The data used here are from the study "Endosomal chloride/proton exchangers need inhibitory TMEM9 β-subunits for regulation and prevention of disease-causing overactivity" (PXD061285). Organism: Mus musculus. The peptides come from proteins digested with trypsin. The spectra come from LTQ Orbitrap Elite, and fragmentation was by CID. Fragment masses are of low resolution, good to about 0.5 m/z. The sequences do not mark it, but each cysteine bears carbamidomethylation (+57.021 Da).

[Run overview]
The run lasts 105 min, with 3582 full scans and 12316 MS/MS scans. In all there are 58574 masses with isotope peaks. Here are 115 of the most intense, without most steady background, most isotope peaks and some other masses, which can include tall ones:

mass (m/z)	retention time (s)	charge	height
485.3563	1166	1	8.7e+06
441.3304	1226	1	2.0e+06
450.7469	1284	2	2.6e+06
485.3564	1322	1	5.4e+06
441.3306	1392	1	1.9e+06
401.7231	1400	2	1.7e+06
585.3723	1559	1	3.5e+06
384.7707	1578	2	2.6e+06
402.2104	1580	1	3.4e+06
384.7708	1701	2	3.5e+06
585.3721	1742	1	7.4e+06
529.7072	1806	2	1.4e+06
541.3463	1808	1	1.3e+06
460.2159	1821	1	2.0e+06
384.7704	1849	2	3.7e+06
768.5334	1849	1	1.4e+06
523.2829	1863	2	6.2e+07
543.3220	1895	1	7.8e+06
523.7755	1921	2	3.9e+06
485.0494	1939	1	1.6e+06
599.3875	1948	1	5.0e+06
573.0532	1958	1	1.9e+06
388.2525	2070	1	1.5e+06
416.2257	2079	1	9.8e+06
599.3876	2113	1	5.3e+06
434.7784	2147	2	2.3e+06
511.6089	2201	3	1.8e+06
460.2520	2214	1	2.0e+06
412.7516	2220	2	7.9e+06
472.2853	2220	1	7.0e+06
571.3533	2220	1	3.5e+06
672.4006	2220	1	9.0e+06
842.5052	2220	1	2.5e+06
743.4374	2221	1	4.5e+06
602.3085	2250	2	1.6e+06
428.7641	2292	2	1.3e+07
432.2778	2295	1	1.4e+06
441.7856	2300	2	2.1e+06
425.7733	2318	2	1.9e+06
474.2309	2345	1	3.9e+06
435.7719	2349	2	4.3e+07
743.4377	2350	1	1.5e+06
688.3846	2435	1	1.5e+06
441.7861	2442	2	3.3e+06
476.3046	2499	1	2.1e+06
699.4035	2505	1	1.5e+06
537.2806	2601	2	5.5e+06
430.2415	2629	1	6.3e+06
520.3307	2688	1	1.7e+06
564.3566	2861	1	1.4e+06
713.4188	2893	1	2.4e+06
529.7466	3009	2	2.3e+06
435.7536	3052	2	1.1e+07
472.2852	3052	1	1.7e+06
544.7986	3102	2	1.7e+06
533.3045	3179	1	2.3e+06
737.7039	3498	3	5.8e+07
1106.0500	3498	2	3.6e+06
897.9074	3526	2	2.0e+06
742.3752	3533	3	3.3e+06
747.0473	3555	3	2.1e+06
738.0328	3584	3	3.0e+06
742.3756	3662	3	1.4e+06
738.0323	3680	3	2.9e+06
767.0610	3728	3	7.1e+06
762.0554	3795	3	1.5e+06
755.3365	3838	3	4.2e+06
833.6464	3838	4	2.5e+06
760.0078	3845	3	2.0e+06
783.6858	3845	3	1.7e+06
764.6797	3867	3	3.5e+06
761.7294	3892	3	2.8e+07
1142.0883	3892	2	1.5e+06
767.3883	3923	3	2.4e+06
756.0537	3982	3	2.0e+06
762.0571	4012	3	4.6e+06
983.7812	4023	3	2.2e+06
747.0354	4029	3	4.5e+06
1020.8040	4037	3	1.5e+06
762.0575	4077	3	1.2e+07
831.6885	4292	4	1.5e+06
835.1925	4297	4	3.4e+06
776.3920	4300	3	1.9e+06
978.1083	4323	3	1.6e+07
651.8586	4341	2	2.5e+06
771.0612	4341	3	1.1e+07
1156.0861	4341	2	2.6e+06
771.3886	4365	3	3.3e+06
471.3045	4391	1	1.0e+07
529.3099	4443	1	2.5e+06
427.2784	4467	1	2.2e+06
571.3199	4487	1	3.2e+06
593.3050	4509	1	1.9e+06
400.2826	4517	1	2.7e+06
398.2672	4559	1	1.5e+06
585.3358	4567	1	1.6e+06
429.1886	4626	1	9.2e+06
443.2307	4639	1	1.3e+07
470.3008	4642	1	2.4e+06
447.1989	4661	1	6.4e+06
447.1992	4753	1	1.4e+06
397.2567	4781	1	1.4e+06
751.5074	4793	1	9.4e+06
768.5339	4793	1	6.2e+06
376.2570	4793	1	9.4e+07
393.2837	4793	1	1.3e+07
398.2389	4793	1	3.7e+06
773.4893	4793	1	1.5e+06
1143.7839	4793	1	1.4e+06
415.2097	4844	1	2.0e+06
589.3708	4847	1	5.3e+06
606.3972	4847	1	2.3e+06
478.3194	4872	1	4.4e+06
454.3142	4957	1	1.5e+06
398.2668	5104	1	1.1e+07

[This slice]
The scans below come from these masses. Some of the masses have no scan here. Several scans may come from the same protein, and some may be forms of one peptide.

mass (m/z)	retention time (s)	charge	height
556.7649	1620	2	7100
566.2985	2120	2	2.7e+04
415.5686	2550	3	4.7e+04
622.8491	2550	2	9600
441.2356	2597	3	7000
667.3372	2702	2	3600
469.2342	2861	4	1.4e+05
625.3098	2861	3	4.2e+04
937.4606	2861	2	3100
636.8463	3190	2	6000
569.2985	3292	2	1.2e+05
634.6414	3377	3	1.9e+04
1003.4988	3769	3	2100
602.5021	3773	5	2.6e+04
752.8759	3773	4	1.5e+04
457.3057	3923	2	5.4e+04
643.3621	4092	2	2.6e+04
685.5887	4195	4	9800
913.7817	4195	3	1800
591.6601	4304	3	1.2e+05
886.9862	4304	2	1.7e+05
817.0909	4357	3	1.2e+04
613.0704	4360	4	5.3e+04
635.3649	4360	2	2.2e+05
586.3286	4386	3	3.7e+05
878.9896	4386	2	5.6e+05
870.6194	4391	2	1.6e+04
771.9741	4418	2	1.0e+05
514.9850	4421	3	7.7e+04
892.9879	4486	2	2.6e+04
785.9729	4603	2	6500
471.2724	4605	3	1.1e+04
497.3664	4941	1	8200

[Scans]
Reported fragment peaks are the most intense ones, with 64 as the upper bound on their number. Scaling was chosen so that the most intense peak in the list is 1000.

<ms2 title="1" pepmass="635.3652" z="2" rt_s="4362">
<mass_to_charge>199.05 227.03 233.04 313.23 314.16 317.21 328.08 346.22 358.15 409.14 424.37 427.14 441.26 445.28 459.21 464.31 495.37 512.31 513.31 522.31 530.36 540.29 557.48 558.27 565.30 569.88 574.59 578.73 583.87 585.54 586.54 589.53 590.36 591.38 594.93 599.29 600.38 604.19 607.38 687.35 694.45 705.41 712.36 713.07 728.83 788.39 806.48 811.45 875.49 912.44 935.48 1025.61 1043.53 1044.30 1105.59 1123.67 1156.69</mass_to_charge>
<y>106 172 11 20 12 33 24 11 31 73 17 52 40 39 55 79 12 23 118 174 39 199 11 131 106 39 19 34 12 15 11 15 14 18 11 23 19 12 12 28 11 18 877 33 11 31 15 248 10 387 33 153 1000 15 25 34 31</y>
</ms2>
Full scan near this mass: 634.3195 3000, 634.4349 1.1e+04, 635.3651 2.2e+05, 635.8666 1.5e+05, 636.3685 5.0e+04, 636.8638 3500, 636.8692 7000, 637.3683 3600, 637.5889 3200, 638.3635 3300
Ions assigned: 317.21 -> y3; 464.31 -> y4; 565.30 -> y5; 712.36 -> y6; 811.45 -> y7; 912.44 -> y8; 1043.53 -> y9; 522.31 -> y9²⁺; 1156.69 -> y10; 578.73 -> y10²⁺; 227.03 -> b2; 358.15 -> b3; 459.21 -> b4; 558.27 -> b5; 705.41 -> b6; 1123.67 -> b10; 1025.61 -> y9-H2O; 513.31 -> y9-H2O²⁺; 569.88 -> y10-H2O²⁺; 441.26 -> b4-H2O; 540.29 -> b5-H2O; 687.35 -> b6-H2O; 788.39 -> b7-H2O; 935.48 -> b8-H2O; 1105.59 -> b10-H2O; 199.05 -> a2; 530.36 -> a5
Peptide matches:
- IIMTVFTFGIK	99%
From: H(+)/Cl(-) exchange transporter 3 (Clcn3, P51791)

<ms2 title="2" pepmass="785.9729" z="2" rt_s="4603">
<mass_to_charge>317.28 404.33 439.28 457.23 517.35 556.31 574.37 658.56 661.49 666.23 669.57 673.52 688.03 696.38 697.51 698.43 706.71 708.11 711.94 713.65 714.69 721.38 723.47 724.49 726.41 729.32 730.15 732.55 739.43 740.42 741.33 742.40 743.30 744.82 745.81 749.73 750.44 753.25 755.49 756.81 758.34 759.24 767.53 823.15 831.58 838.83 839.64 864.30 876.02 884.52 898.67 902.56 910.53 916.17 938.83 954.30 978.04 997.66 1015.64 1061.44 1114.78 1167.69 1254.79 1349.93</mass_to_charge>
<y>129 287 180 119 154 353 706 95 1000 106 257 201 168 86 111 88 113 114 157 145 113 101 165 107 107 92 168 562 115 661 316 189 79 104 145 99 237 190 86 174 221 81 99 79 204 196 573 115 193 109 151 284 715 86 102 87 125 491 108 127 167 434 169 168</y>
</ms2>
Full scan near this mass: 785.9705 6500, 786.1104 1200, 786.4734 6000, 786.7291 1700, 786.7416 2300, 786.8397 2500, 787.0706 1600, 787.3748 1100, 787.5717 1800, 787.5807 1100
Ions assigned: 317.28 -> y3; 404.33 -> y4; 517.35 -> y5; 574.37 -> y6; 661.49 -> y7; 732.55 -> y8; 831.58 -> y9; 902.56 -> y10; 1015.64 -> y11; 1114.78 -> y12; 457.23 -> b4; 556.31 -> b5; 669.57 -> b6; 740.42 -> b7; 839.64 -> b8; 910.53 -> b9; 997.66 -> b10; 1167.69 -> b12; 1254.79 -> b13; 439.28 -> b4-H2O; 1349.93 -> b14-H2O; 741.33 -> b7+i
Peptide matches:
- (fo)-TITLVLAVASGLSLGK	90%
From: H(+)/Cl(-) exchange transporter 3 (Clcn3, P51791)

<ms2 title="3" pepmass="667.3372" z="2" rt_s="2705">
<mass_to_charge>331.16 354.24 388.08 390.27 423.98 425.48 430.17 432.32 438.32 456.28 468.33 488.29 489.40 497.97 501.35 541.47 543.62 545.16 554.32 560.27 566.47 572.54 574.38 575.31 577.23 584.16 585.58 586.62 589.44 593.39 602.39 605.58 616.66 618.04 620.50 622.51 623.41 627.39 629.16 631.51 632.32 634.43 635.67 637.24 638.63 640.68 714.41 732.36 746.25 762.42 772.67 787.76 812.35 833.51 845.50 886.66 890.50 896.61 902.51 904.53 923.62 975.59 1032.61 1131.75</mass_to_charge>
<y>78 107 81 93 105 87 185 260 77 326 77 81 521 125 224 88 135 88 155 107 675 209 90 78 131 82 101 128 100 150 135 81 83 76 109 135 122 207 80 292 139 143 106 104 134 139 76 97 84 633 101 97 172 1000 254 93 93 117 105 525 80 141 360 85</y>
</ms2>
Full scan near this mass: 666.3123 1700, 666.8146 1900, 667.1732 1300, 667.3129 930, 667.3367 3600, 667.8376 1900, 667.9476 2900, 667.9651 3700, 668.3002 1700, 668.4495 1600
Ions assigned: 432.32 -> y4; 489.40 -> y5; 602.39 -> y6; 762.42 -> y7; 833.51 -> y8; 904.53 -> y9; 975.59 -> y10; 488.29 -> y10²⁺; 1032.61 -> y11; 1131.75 -> y12; 566.47 -> y12²⁺; 430.17 -> b5; 501.35 -> b6; 732.36 -> b8; 845.50 -> b9; 902.51 -> b10; 554.32 -> b7-H2O; 714.41 -> b8-H2O; 331.16 -> a4
Peptide matches:
- AMVGAAACLGGVTR	99%
From: H(+)/Cl(-) exchange transporter 3 (Clcn3, P51791) (or a close relative)

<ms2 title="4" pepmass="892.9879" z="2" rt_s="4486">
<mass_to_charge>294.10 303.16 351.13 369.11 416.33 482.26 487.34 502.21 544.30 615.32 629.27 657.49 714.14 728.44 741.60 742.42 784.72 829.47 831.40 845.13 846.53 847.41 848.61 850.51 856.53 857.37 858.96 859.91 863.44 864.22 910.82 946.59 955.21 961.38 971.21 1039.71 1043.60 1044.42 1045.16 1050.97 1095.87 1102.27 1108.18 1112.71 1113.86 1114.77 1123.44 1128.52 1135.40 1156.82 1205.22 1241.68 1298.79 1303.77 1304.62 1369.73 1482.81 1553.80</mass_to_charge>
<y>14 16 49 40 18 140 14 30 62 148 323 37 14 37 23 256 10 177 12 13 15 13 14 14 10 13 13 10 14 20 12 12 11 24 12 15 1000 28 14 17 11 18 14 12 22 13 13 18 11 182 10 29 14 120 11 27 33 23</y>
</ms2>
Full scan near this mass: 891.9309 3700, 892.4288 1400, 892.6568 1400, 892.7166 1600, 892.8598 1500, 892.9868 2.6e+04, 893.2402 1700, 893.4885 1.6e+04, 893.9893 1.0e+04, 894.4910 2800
Ions assigned: 303.16 -> y3; 487.34 -> y5; 544.30 -> y6; 657.49 -> y7; 728.44 -> y8; 1043.60 -> y11; 1156.82 -> y12; 1303.77 -> y13; 829.47 -> y17²⁺; 369.11 -> b4; 482.26 -> b5; 629.27 -> b6; 742.42 -> b7; 1241.68 -> b12; 1369.73 -> b14; 1482.81 -> b15; 1553.80 -> b16; 351.13 -> b4-H2O; 1044.42 -> y11+i; 1304.62 -> y13+i
Peptide matches:
- (fo)-VPSGLFIPSMAIGAIAGR	90%
From: H(+)/Cl(-) exchange transporter 3 (Clcn3, P51791)

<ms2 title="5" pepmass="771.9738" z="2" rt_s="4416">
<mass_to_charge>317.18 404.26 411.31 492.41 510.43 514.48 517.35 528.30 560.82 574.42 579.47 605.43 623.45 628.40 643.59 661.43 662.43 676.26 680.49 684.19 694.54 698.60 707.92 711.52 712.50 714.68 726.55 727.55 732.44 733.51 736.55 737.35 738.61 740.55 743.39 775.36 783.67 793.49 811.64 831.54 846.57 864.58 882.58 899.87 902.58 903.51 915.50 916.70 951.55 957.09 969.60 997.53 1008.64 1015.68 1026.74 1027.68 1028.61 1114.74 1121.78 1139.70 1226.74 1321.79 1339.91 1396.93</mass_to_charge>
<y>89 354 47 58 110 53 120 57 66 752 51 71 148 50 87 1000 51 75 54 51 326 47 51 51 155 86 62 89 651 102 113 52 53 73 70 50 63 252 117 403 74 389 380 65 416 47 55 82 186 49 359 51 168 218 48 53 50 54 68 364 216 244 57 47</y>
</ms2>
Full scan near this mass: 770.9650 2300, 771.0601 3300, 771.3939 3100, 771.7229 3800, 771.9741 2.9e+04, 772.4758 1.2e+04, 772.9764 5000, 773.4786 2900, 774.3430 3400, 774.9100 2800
Against scan 2, the neutral mass is about 28.00 Da lighter. The peaks in common include that scan's y5, y6, y7, y8, y9, y10, y11 and y12. Moved by the same mass: that scan's b5 to 528.30, b7 to 712.50, b8 to 811.64, b9 to 882.58, b10 to 969.60.
Ions assigned: 317.18 -> y3; 404.26 -> y4; 517.35 -> y5; 574.42 -> y6; 661.43 -> y7; 732.44 -> y8; 831.54 -> y9; 902.58 -> y10; 1015.68 -> y11; 1114.74 -> y12; 528.30 -> b5; 712.50 -> b7; 811.64 -> b8; 882.58 -> b9; 969.60 -> b10; 1026.74 -> b11; 1139.70 -> b12; 1226.74 -> b13; 1339.91 -> b14; 1396.93 -> b15; 997.53 -> y11-H2O; 411.31 -> b4-H2O; 510.43 -> b5-H2O; 623.45 -> b6-H2O; 694.54 -> b7-H2O; 793.49 -> b8-H2O; 864.58 -> b9-H2O; 951.55 -> b10-H2O; 1008.64 -> b11-H2O; 1121.78 -> b12-H2O; 1321.79 -> b14-H2O; 662.43 -> y7+i; 733.51 -> y8+i; 903.51 -> y10+i
Peptide matches:
- TITLVLAVASGLSLGK	99%
From: H(+)/Cl(-) exchange transporter 3 (Clcn3, P51791)

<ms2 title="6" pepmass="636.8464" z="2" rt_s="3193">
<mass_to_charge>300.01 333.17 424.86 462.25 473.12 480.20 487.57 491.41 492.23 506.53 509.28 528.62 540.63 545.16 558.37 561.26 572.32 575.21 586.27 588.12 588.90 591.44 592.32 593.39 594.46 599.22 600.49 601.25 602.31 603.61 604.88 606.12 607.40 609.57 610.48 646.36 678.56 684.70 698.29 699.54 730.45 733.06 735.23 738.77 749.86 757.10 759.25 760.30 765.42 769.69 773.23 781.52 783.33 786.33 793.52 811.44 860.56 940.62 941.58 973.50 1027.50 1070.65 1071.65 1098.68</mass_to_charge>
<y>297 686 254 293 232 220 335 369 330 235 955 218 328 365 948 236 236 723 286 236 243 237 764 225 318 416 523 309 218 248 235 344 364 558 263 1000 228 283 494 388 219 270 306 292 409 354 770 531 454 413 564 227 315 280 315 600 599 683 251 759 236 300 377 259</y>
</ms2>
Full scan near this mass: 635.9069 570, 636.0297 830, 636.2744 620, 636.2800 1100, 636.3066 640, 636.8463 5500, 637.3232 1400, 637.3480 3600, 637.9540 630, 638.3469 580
Ions assigned: 333.17 -> y3; 462.25 -> y4; 575.21 -> y5; 646.36 -> y6; 759.25 -> y7; 860.56 -> y8; 973.50 -> y9; 487.57 -> y9²⁺; 300.01 -> b2; 698.29 -> b6; 811.44 -> b7; 940.62 -> b8; 1027.50 -> b9; 1098.68 -> b10; 941.58 -> b8+i
Peptide matches:
- (fo)-RDLTIAIESAR	90%
From: H(+)/Cl(-) exchange transporter 3 (Clcn3, P51791)

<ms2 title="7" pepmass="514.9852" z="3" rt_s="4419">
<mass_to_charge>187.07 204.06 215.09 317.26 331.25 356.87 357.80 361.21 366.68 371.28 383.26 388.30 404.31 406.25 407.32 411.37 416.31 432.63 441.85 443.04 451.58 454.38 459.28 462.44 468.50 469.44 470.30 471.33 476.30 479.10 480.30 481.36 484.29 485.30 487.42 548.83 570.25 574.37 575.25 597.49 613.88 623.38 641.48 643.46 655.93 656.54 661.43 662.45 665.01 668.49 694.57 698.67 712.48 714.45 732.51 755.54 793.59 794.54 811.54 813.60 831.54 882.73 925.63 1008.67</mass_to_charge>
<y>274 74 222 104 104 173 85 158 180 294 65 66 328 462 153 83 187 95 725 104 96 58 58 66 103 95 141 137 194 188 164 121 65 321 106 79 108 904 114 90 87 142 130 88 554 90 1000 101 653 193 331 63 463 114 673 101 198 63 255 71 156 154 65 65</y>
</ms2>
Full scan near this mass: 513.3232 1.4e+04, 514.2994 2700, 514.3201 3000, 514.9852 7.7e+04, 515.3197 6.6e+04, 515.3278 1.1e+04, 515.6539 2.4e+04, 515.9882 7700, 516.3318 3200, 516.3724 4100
Same neutral mass as scan 5, in a different charge state and at about the same time. Recurring here: scan 5's b8, b9, y3, y4, y6, y7, y8 and y9.
Ions assigned: 204.06 -> y2; 317.26 -> y3; 404.31 -> y4; 574.37 -> y6; 661.43 -> y7; 331.25 -> y7²⁺; 732.51 -> y8; 366.68 -> y8²⁺; 831.54 -> y9; 416.31 -> y9²⁺; 665.01 -> y14²⁺; 215.09 -> b2; 641.48 -> b6; 712.48 -> b7; 811.54 -> b8; 406.25 -> b8²⁺; 882.73 -> b9; 441.85 -> b9²⁺; 485.30 -> b10²⁺; 613.88 -> b13²⁺; 714.45 -> y8-H2O; 813.60 -> y9-H2O; 548.83 -> y12-H2O²⁺; 655.93 -> y14-H2O²⁺; 411.37 -> b4-H2O; 623.38 -> b6-H2O; 694.57 -> b7-H2O; 793.59 -> b8-H2O; 476.30 -> b10-H2O²⁺; 1008.67 -> b11-H2O; 187.07 -> a2 or y2-NH3; 575.25 -> y6+i; 662.45 -> y7+i; 794.54 -> b8-H2O+i
Peptide matches:
- TITLVLAVASGLSLGK	99%
From: H(+)/Cl(-) exchange transporter 3 (Clcn3, P51791)

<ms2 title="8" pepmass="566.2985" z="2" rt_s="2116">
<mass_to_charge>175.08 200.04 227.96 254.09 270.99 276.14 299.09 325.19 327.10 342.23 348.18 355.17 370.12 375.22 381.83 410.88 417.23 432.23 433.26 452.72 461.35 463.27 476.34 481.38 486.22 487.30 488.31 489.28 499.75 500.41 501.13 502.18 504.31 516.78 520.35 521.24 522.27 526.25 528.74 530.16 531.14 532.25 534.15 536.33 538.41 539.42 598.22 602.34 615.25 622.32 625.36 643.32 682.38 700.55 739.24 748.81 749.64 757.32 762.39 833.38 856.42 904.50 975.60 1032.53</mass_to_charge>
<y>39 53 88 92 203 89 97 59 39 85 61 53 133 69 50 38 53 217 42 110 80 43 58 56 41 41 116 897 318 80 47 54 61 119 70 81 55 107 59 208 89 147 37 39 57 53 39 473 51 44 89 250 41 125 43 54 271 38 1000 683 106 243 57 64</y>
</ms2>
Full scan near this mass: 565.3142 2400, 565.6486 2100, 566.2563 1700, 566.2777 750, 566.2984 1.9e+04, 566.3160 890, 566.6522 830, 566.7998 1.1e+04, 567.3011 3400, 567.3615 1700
Compared with scan 3, this peptide measures about 202.08 Da lighter. Recurring here: that scan's y5, y6, y7, y8, y9, y10, y10²⁺ and y11. Moved by the same mass: that scan's b6 to 299.09 (b4 here), b8 to 530.16 (b6 here), b9 to 643.32 (b7 here).
Ions assigned: 175.08 -> y1; 276.14 -> y2; 375.22 -> y3; 432.23 -> y4; 489.28 -> y5; 602.34 -> y6; 762.39 -> y7; 381.83 -> y7²⁺; 833.38 -> y8; 417.23 -> y8²⁺; 904.50 -> y9; 452.72 -> y9²⁺; 975.60 -> y10; 488.31 -> y10²⁺; 1032.53 -> y11; 516.78 -> y11²⁺; 299.09 -> b4; 370.12 -> b5; 530.16 -> b6; 643.32 -> b7; 757.32 -> b9; 856.42 -> b10; 625.36 -> b7-H2O; 682.38 -> b8-H2O; 739.24 -> b9-H2O; 200.04 -> a3; 342.23 -> a5; 502.18 -> a6; 433.26 -> y4+i; 531.14 -> b6+i
Peptide matches:
- VGAAACLGGVTR	99%
From: H(+)/Cl(-) exchange transporter 3 (Clcn3, P51791) (or a close relative)

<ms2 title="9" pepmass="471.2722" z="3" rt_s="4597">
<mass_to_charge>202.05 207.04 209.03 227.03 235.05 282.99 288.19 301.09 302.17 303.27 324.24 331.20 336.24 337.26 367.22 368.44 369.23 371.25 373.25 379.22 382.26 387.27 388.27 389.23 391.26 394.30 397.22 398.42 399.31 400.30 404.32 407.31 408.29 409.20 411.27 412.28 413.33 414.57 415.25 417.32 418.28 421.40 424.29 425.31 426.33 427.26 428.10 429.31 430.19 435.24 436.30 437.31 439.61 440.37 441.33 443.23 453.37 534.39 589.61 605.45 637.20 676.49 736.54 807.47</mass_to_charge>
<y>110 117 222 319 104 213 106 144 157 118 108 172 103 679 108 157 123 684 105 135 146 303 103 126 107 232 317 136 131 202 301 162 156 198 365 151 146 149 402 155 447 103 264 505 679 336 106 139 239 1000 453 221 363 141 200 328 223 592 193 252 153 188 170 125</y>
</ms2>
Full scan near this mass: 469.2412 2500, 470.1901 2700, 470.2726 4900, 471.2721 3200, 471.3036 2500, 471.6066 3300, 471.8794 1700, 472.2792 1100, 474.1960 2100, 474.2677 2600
Ions assigned: 288.19 -> y2; 387.27 -> y3; 534.39 -> y4; 605.45 -> y5; 676.49 -> y6; 589.61 -> y11²⁺; 235.05 -> b2; 382.26 -> b3; 453.37 -> b4; 736.54 -> b7; 807.47 -> b8; 404.32 -> b8²⁺; 439.61 -> b9²⁺; 435.24 -> b4-H2O
Peptide matches:
- SFFAALVAAFVLR	99%
From: H(+)/Cl(-) exchange transporter 3 (Clcn3, P51791)

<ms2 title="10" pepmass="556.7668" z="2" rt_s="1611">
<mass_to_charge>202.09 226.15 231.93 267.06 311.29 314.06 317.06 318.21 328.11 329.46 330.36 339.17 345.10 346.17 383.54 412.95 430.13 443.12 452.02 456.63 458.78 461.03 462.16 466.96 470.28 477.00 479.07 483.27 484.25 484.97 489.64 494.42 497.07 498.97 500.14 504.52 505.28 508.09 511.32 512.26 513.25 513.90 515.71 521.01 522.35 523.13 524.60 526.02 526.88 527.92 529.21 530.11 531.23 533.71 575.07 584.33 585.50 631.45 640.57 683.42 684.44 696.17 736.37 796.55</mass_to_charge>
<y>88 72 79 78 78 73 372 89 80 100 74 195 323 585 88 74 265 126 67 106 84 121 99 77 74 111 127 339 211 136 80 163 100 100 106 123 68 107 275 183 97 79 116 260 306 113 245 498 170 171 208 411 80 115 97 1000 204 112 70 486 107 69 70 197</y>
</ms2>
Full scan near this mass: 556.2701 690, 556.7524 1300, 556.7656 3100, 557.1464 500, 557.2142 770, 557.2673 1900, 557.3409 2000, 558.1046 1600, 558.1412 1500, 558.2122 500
Ions assigned: 346.17 -> y3; 483.27 -> y4; 584.33 -> y5; 683.42 -> y6; 796.55 -> y7; 317.06 -> b2; 430.13 -> b3; 529.21 -> b4; 328.11 -> y3-H2O; 511.32 -> b4-H2O; 585.50 -> y5+i; 684.44 -> y6+i
Peptide matches:
- (fo)-QCLVTHNGR	90%
From: a variant or close relative of H(+)/Cl(-) exchange transporter 3 (Clcn3, P51791)

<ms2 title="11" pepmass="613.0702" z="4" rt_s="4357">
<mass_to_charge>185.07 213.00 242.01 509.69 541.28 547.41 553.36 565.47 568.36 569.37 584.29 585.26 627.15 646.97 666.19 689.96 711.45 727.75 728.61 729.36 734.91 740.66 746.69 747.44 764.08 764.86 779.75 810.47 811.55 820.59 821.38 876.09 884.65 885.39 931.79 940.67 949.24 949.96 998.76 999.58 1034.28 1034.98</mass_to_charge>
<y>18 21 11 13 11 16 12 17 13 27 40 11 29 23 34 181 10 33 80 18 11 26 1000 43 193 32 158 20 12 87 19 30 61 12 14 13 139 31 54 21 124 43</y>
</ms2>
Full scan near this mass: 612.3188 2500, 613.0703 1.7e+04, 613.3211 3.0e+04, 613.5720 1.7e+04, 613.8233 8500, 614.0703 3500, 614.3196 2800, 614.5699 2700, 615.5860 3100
Ions assigned: 646.97 -> y9²⁺; 728.61 -> y10²⁺; 764.08 -> y11²⁺; 820.59 -> y12²⁺; 884.65 -> y13²⁺; 949.24 -> y14²⁺; 998.76 -> y15²⁺; 666.19 -> y15³⁺; 1034.28 -> y16²⁺; 689.96 -> y16³⁺; 746.69 -> y18³⁺; 779.75 -> y19³⁺; 213.00 -> b2; 810.47 -> b8; 811.55 -> b8+i
Peptide matches:
- IVGIAVEQLAYYHHDWFIFK	99%
From: H(+)/Cl(-) exchange transporter 3 (Clcn3, P51791)

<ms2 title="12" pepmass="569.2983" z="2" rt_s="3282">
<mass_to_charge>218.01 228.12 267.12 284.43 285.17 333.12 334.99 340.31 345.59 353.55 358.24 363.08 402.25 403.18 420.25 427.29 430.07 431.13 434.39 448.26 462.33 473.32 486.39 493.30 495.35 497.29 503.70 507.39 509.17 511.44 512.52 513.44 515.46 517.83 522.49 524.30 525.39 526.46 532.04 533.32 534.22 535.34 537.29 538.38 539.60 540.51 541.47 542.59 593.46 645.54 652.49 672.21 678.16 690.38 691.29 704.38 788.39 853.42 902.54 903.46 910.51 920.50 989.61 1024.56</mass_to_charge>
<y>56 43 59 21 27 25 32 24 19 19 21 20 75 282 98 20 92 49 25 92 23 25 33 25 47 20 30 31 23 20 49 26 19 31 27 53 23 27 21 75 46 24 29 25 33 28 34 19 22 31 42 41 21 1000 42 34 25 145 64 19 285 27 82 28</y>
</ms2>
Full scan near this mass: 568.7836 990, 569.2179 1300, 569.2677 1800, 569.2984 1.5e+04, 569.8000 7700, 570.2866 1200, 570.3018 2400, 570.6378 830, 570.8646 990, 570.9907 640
Ions assigned: 333.12 -> y3; 690.38 -> y6; 853.42 -> y7; 910.51 -> y8; 1024.56 -> y9; 228.12 -> b2; 285.17 -> b3; 448.26 -> b4; 920.50 -> b8; 267.12 -> b3-H2O; 430.07 -> b4-H2O; 788.39 -> b7-NH3; 420.25 -> a4; 691.29 -> y6+i
Peptide matches:
- LNGYPFLDAK	99%
From: H(+)/Cl(-) exchange transporter 3 (Clcn3, P51791)

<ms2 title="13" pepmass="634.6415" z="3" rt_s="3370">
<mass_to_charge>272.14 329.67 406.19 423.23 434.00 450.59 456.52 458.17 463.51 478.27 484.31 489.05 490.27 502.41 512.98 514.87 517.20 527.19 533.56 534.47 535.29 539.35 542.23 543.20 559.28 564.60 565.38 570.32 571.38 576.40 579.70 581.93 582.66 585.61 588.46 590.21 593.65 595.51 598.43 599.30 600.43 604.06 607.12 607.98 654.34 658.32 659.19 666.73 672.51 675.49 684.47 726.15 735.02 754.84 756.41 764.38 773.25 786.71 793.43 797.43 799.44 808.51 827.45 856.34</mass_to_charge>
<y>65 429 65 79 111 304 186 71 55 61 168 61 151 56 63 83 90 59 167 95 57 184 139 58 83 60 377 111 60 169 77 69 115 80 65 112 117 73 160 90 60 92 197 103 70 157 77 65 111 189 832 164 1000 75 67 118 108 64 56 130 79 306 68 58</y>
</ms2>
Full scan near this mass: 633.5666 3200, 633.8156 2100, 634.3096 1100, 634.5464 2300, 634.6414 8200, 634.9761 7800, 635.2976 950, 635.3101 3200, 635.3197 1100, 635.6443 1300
Ions assigned: 272.14 -> y2; 559.28 -> y4; 658.32 -> y5; 329.67 -> y5²⁺; 514.87 -> y9²⁺; 684.47 -> y12²⁺; 735.02 -> y13²⁺; 808.51 -> y14²⁺; 434.00 -> b3; 672.51 -> b12²⁺; 542.23 -> y4-NH3; 827.45 -> y7-NH3; 517.20 -> b4-H2O; 654.34 -> b5-H2O; 856.34 -> b7-H2O; 406.19 -> a3; 565.38 -> y10²⁺ or b10²⁺; 773.25 -> b6 or y6; 543.20 -> y4-NH3+i; 659.19 -> y5+i
Peptide matches:
- (fo)-EEFTHTTLAADVMRPR	85%
From: H(+)/Cl(-) exchange transporter 3 (Clcn3, P51791)

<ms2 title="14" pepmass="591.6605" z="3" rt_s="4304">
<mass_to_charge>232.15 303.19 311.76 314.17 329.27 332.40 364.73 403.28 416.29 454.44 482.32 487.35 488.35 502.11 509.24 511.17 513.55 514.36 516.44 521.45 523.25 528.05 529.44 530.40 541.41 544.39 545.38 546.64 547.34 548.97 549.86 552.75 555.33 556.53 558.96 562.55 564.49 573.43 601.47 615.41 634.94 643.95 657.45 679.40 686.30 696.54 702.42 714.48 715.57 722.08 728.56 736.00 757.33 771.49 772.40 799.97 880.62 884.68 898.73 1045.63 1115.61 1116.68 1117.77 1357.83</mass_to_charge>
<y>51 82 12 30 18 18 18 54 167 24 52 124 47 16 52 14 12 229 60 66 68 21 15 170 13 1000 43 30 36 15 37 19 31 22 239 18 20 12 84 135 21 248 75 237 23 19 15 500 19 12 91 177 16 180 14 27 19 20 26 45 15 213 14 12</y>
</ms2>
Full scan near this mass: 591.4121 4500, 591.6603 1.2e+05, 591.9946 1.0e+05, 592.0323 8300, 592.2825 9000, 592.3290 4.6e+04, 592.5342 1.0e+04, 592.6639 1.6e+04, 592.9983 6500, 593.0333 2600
Relative to scan 4, this peptide measures about 12.00 Da lighter. The peaks in common include scan 4's y3, y5, y6, y7 and y8.
Ions assigned: 232.15 -> y2; 303.19 -> y3; 416.29 -> y4; 487.35 -> y5; 544.39 -> y6; 657.45 -> y7; 728.56 -> y8; 530.40 -> y11²⁺; 454.44 -> b5; 601.47 -> b6; 714.48 -> b7; 898.73 -> b9; 1045.63 -> b10; 523.25 -> b10²⁺; 1116.68 -> b11; 558.96 -> b11²⁺; 615.41 -> b12²⁺; 643.95 -> b13²⁺; 679.40 -> b14²⁺; 736.00 -> b15²⁺; 771.49 -> b16²⁺; 799.97 -> b17²⁺; 521.45 -> y11-H2O²⁺; 514.36 -> b10-H2O²⁺; 549.86 -> b11-H2O²⁺; 634.94 -> b13-H2O²⁺; 488.35 -> y5+i; 545.38 -> y6+i; 715.57 -> b7+i; 1117.77 -> b11+i
Peptide matches:
- VPSGLFIPSM(ox)AIGAIAGR	98%
From: H(+)/Cl(-) exchange transporter 3 (Clcn3, P51791)

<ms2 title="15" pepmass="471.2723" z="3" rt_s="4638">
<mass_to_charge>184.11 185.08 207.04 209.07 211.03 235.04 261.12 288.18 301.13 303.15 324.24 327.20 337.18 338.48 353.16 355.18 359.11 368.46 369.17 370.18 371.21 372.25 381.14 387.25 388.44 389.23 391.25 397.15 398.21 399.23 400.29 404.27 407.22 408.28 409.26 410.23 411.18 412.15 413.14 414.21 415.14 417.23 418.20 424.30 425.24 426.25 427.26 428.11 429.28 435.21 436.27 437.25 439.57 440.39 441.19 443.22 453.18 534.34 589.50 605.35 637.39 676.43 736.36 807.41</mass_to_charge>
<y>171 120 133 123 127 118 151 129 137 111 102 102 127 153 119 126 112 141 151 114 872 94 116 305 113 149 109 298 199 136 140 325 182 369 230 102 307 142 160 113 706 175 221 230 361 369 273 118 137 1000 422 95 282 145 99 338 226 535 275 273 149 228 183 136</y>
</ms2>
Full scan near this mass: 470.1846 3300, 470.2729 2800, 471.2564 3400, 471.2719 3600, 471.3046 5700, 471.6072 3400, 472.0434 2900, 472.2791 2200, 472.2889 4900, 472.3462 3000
The same precursor as scan 9. Shared peaks include scan 9's b8, b8²⁺, y2, y3, y4, y5, y6 and y11²⁺.
Ions assigned: 288.18 -> y2; 387.25 -> y3; 534.34 -> y4; 605.35 -> y5; 676.43 -> y6; 589.50 -> y11²⁺; 235.04 -> b2; 453.18 -> b4; 637.39 -> b6; 736.36 -> b7; 807.41 -> b8; 404.27 -> b8²⁺; 435.21 -> b4-H2O; 425.24 -> a4
Peptide matches:
- SFFAALVAAFVLR	99%
From: H(+)/Cl(-) exchange transporter 3 (Clcn3, P51791)

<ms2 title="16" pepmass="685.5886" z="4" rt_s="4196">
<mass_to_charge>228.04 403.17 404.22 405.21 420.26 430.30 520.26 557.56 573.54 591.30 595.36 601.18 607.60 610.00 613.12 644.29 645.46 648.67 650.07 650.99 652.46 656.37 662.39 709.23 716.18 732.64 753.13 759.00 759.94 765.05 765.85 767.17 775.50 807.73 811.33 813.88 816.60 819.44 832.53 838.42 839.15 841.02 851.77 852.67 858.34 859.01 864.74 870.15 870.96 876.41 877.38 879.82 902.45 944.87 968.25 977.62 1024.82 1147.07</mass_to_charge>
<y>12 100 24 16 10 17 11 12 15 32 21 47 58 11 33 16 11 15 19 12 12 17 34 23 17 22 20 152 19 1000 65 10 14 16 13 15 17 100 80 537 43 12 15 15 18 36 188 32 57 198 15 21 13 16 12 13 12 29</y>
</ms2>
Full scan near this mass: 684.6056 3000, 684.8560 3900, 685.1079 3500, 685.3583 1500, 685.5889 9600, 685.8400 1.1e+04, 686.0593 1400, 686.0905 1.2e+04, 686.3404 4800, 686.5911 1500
Ions assigned: 591.30 -> y5; 662.39 -> y6; 876.41 -> y8; 607.60 -> y16³⁺; 732.64 -> y19³⁺; 1147.07 -> y20²⁺; 765.05 -> y20³⁺; 819.44 -> y21³⁺; 838.42 -> y22³⁺; 403.17 -> b7²⁺; 759.00 -> y20-H2O³⁺; 832.53 -> y22-H2O³⁺ or y22-NH3³⁺; 877.38 -> y8+i
Peptide matches:
- LNGYPFLDAKEEFTHTTLAADVMR	99%
From: H(+)/Cl(-) exchange transporter 3 (Clcn3, P51791)

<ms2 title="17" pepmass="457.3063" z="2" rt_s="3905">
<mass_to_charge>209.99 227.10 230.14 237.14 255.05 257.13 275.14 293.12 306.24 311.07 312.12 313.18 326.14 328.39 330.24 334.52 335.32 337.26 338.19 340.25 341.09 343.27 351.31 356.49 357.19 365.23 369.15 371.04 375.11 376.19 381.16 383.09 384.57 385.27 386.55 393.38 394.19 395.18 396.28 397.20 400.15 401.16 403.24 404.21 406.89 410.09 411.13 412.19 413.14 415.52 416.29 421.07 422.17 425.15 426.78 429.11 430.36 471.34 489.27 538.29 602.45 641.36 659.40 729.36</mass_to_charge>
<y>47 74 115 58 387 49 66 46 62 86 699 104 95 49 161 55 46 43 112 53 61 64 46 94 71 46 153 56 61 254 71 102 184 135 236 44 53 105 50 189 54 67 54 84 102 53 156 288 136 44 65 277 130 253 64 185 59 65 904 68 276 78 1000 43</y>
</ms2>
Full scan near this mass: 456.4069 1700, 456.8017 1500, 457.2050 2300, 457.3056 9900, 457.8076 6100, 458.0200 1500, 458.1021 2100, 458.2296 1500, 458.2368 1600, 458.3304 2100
Ions assigned: 275.14 -> y2; 376.19 -> y3; 489.27 -> y4; 602.45 -> y5; 659.40 -> y6; 330.24 -> y6²⁺; 255.05 -> b2; 312.12 -> b3; 425.15 -> b4; 538.29 -> b5; 257.13 -> y2-H2O; 471.34 -> y4-H2O; 641.36 -> y6-H2O; 237.14 -> b2-H2O; 227.10 -> a2; 397.20 -> a4
Peptide matches:
- (fo)-LLGIITKK	90%
From: a variant or close relative of H(+)/Cl(-) exchange transporter 3 (Clcn3, P51791)

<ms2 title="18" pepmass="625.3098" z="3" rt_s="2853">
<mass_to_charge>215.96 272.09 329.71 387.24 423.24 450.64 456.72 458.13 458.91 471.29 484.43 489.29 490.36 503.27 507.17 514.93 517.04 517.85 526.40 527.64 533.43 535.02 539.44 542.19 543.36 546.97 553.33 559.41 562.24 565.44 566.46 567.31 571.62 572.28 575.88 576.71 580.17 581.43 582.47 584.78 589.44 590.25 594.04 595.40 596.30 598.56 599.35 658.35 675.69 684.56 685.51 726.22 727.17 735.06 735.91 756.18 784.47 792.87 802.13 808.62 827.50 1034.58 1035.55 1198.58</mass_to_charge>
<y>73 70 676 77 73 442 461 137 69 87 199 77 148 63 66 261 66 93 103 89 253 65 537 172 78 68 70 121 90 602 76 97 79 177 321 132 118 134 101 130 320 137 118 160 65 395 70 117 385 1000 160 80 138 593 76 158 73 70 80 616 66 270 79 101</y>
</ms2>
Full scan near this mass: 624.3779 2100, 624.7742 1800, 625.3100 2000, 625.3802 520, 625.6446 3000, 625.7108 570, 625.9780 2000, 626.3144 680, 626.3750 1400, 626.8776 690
Relative to scan 13, this peptide measures about 28.00 Da lighter. Recurring here: that scan's y2, y4, y5²⁺, y9²⁺, y12²⁺, y13²⁺ and y14²⁺.
Ions assigned: 272.09 -> y2; 559.41 -> y4; 329.71 -> y5²⁺; 387.24 -> y6²⁺; 458.13 -> y8²⁺; 514.93 -> y9²⁺; 565.44 -> y10²⁺; 684.56 -> y12²⁺; 456.72 -> y12³⁺; 735.06 -> y13²⁺; 490.36 -> y13³⁺; 808.62 -> y14²⁺; 539.44 -> y14³⁺; 507.17 -> b4; 802.13 -> b14²⁺; 567.31 -> b15³⁺; 827.50 -> y7-NH3; 489.29 -> b4-H2O; 471.29 -> b8-H2O²⁺; 1198.58 -> b11-H2O; 792.87 -> b14-H2O²⁺; 542.19 -> y4-NH3 or b10-H2O²⁺; 658.35 -> y5 or b12²⁺
Peptide matches:
- EEFTHTTLAADVMRPR	99%
From: H(+)/Cl(-) exchange transporter 3 (Clcn3, P51791)

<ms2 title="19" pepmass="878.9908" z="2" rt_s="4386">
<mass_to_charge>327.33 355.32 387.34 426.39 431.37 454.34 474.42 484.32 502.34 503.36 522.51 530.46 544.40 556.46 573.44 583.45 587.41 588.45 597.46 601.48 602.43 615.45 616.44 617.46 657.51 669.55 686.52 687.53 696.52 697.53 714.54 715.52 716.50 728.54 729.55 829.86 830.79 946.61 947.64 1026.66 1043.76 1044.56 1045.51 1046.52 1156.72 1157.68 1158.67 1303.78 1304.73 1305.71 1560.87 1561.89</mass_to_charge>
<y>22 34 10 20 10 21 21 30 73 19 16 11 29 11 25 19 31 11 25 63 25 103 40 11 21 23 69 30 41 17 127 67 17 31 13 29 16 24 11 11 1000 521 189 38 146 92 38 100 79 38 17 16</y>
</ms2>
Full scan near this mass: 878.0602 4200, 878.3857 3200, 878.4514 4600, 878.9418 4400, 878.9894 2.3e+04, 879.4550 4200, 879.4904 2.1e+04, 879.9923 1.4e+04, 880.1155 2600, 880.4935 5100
Against scan 14, the neutral mass is about 15.99 Da lighter. Recurring here: that scan's b5, b6, b7, y6, y7 and y8.
Ions assigned: 544.40 -> y6; 657.51 -> y7; 728.54 -> y8; 946.61 -> y10; 1043.76 -> y11; 1156.72 -> y12; 1303.78 -> y13; 454.34 -> b5; 601.48 -> b6; 714.54 -> b7; 583.45 -> b6-H2O; 696.52 -> b7-H2O; 426.39 -> a5; 573.44 -> a6; 686.52 -> a7; 602.43 -> b6+i; 697.53 -> b7-H2O+i; 715.52 -> b7+i; 729.55 -> y8+i; 947.64 -> y10+i; 1044.56 -> y11+i; 1157.68 -> y12+i; 1304.73 -> y13+i
Peptide matches:
- VPSGLFIPSMAIGAIAGR	99%
From: H(+)/Cl(-) exchange transporter 3 (Clcn3, P51791)

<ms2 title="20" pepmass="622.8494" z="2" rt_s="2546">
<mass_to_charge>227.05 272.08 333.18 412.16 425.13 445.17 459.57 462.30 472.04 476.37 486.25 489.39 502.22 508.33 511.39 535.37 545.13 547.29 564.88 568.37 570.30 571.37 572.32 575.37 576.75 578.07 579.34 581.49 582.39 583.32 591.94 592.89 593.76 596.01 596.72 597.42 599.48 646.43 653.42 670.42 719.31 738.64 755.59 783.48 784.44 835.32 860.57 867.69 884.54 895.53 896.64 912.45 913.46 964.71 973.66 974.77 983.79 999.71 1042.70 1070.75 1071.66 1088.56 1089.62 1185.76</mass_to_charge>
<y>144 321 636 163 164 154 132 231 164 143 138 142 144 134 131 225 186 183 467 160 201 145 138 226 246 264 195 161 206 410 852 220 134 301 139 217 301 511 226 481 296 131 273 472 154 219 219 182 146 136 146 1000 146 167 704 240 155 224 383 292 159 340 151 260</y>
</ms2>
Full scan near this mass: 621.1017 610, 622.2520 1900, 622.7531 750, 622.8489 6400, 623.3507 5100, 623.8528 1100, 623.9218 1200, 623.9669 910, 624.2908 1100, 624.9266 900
Against scan 6, the neutral mass is about 27.99 Da lighter. Recurring here: that scan's y3, y4, y5, y6, y8 and y9. Moved by the same mass: scan 6's b2 to 272.08, b6 to 670.42, b7 to 783.48, b8 to 912.45, b9 to 999.71.
Ions assigned: 333.18 -> y3; 462.30 -> y4; 575.37 -> y5; 646.43 -> y6; 860.57 -> y8; 973.66 -> y9; 1088.56 -> y10; 545.13 -> y10²⁺; 272.08 -> b2; 486.25 -> b4; 599.48 -> b5; 670.42 -> b6; 783.48 -> b7; 912.45 -> b8; 999.71 -> b9; 582.39 -> b5-NH3; 653.42 -> b6-NH3; 895.53 -> b8-NH3; 884.54 -> a8; 784.44 -> b7+i; 913.46 -> b8+i; 974.77 -> y9+i; 1089.62 -> y10+i
Peptide matches:
- RDLTIAIESAR	99%
From: H(+)/Cl(-) exchange transporter 3 (Clcn3, P51791)

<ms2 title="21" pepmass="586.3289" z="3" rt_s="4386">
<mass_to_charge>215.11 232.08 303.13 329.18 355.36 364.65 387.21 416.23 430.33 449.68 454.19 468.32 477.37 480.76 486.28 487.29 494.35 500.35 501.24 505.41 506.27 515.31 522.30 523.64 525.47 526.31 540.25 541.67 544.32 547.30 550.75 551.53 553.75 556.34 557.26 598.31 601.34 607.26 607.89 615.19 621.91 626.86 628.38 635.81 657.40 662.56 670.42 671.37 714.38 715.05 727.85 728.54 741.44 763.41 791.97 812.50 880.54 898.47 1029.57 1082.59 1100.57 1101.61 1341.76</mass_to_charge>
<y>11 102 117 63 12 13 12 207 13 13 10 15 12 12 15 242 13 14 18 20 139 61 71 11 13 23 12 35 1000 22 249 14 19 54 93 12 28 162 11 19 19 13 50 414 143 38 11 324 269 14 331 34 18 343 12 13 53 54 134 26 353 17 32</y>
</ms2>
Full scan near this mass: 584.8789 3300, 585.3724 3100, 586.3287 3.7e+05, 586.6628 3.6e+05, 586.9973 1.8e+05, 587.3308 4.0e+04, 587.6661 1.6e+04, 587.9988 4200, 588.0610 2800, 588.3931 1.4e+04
Same neutral mass as scan 19, at another charge and at about the same time. Shared peaks include that scan's b6, b7, y6 and y7.
Ions assigned: 232.08 -> y2; 303.13 -> y3; 416.23 -> y4; 487.29 -> y5; 544.32 -> y6; 657.40 -> y7; 329.18 -> y7²⁺; 522.30 -> y11²⁺; 601.34 -> b6; 714.38 -> b7; 898.47 -> b9; 1029.57 -> b10; 515.31 -> b10²⁺; 1100.57 -> b11; 550.75 -> b11²⁺; 607.26 -> b12²⁺; 635.81 -> b13²⁺; 1341.76 -> b14; 671.37 -> b14²⁺; 727.85 -> b15²⁺; 763.41 -> b16²⁺; 526.31 -> y6-H2O; 880.54 -> b9-H2O; 506.27 -> b10-H2O²⁺; 1082.59 -> b11-H2O; 541.67 -> b11-H2O²⁺; 662.56 -> b14-H2O²⁺; 1101.61 -> b11+i
Peptide matches:
- VPSGLFIPSMAIGAIAGR	99%
From: H(+)/Cl(-) exchange transporter 3 (Clcn3, P51791)

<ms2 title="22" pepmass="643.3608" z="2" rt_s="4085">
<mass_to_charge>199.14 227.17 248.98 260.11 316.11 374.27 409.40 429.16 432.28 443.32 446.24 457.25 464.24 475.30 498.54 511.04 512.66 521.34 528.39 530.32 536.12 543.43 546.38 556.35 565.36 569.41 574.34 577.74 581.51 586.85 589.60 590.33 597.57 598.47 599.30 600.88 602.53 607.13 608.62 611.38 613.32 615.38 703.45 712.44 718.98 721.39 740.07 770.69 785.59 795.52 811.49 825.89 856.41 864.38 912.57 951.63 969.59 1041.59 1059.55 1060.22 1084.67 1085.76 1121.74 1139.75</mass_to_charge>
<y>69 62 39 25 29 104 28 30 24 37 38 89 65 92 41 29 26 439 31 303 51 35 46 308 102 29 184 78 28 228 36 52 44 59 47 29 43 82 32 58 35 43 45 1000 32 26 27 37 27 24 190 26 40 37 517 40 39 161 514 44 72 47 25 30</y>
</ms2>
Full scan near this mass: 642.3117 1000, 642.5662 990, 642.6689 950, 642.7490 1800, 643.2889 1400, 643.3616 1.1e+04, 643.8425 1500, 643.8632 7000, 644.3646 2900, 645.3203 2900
Compared with scan 1, this peptide measures about 15.99 Da heavier. Shared peaks include that scan's b2, y4, y5, y6, y7 and y8. Moved by the same mass: scan 1's b3 to 374.27, b4 to 475.30, b5 to 574.34, b6 to 721.39, b10 to 1139.75.
Ions assigned: 260.11 -> y2; 464.24 -> y4; 565.36 -> y5; 712.44 -> y6; 811.49 -> y7; 912.57 -> y8; 1059.55 -> y9; 530.32 -> y9²⁺; 586.85 -> y10²⁺; 227.17 -> b2; 374.27 -> b3; 475.30 -> b4; 574.34 -> b5; 721.39 -> b6; 969.59 -> b8; 1139.75 -> b10; 446.24 -> y4-H2O; 1041.59 -> y9-H2O; 521.34 -> y9-H2O²⁺; 457.25 -> b4-H2O; 556.35 -> b5-H2O; 703.45 -> b6-H2O; 199.14 -> a2; 546.38 -> a5
Peptide matches:
- IIM(ox)TVFTFGIK	99%
From: H(+)/Cl(-) exchange transporter 3 (Clcn3, P51791)

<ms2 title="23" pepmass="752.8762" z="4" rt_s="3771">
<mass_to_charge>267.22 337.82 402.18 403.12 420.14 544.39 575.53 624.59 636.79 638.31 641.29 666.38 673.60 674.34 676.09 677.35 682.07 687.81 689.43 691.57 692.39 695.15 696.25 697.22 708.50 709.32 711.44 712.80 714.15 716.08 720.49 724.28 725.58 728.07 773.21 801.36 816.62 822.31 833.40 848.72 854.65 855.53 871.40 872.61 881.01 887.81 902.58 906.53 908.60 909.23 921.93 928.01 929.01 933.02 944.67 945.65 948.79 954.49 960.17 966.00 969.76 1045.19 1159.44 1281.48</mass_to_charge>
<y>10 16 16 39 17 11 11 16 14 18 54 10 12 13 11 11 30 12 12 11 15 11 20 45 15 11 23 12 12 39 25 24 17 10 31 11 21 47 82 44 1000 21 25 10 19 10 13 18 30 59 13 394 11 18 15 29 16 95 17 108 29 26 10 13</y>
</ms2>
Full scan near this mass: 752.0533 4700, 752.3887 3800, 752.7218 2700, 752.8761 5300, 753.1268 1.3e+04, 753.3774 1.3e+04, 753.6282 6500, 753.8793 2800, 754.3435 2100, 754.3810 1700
Relative to scan 16, the neutral mass is about 269.15 Da heavier. Moved by the same mass, divided by the ion's charge: scan 16's y16³⁺ to 697.22 (y18³⁺ here), y19³⁺ to 822.31 (y21³⁺ here), y20³⁺ to 854.65 (y22³⁺ here), y22³⁺ to 928.01 (y24³⁺ here).
Ions assigned: 816.62 -> y14²⁺; 1045.19 -> y18²⁺; 697.22 -> y18³⁺; 822.31 -> y21³⁺; 854.65 -> y22³⁺; 928.01 -> y24³⁺; 966.00 -> y25³⁺
Peptide matches:
- LNGYPFLDAKEEFTHTTLAADVM(ox)RPR	98%
From: H(+)/Cl(-) exchange transporter 3 (Clcn3, P51791)

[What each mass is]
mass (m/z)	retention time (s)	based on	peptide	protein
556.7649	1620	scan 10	(fo)-QCLVTHNGR	a variant or close relative of Clcn3
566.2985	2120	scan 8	VGAAACLGGVTR	Clcn3 (or a close relative)
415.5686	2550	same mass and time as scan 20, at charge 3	RDLTIAIESAR	Clcn3
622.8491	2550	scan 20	RDLTIAIESAR	Clcn3
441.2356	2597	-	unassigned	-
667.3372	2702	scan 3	AMVGAAACLGGVTR	Clcn3 (or a close relative)
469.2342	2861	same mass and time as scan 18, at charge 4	EEFTHTTLAADVMRPR	Clcn3
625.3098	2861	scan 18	EEFTHTTLAADVMRPR	Clcn3
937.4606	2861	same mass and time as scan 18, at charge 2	EEFTHTTLAADVMRPR	Clcn3
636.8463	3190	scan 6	(fo)-RDLTIAIESAR	Clcn3
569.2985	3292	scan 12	LNGYPFLDAK	Clcn3
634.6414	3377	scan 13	(fo)-EEFTHTTLAADVMRPR	Clcn3
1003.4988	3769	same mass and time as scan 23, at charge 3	LNGYPFLDAKEEFTHTTLAADVM(ox)RPR	Clcn3
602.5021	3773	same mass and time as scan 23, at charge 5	LNGYPFLDAKEEFTHTTLAADVM(ox)RPR	Clcn3
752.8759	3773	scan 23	LNGYPFLDAKEEFTHTTLAADVM(ox)RPR	Clcn3
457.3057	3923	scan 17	(fo)-LLGIITKK	a variant or close relative of Clcn3
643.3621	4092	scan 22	IIM(ox)TVFTFGIK	Clcn3
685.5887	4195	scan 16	LNGYPFLDAKEEFTHTTLAADVMR	Clcn3
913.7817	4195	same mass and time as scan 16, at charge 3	LNGYPFLDAKEEFTHTTLAADVMR	Clcn3
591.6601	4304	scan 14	VPSGLFIPSM(ox)AIGAIAGR	Clcn3
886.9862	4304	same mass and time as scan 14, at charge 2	VPSGLFIPSM(ox)AIGAIAGR	Clcn3
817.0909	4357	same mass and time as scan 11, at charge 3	IVGIAVEQLAYYHHDWFIFK	Clcn3
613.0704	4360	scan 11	IVGIAVEQLAYYHHDWFIFK	Clcn3
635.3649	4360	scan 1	IIMTVFTFGIK	Clcn3
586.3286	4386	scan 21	VPSGLFIPSMAIGAIAGR	Clcn3
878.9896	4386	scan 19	VPSGLFIPSMAIGAIAGR	Clcn3
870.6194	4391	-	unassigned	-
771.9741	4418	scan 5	TITLVLAVASGLSLGK	Clcn3
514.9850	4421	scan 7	TITLVLAVASGLSLGK	Clcn3
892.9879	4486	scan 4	(fo)-VPSGLFIPSMAIGAIAGR	Clcn3
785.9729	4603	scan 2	(fo)-TITLVLAVASGLSLGK	Clcn3
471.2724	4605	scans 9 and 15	SFFAALVAAFVLR	Clcn3
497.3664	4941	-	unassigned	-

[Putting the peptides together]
- Scans 1, 2, 3, 4, 5, 6, 7, 8, 9, 10, 11, 12, 13, 14, 15, 16, 17, 18, 19, 20, 21, 22 and 23: 14 peptides of H(+)/Cl(-) exchange transporter 3 (Clcn3, P51791) or of its close relatives.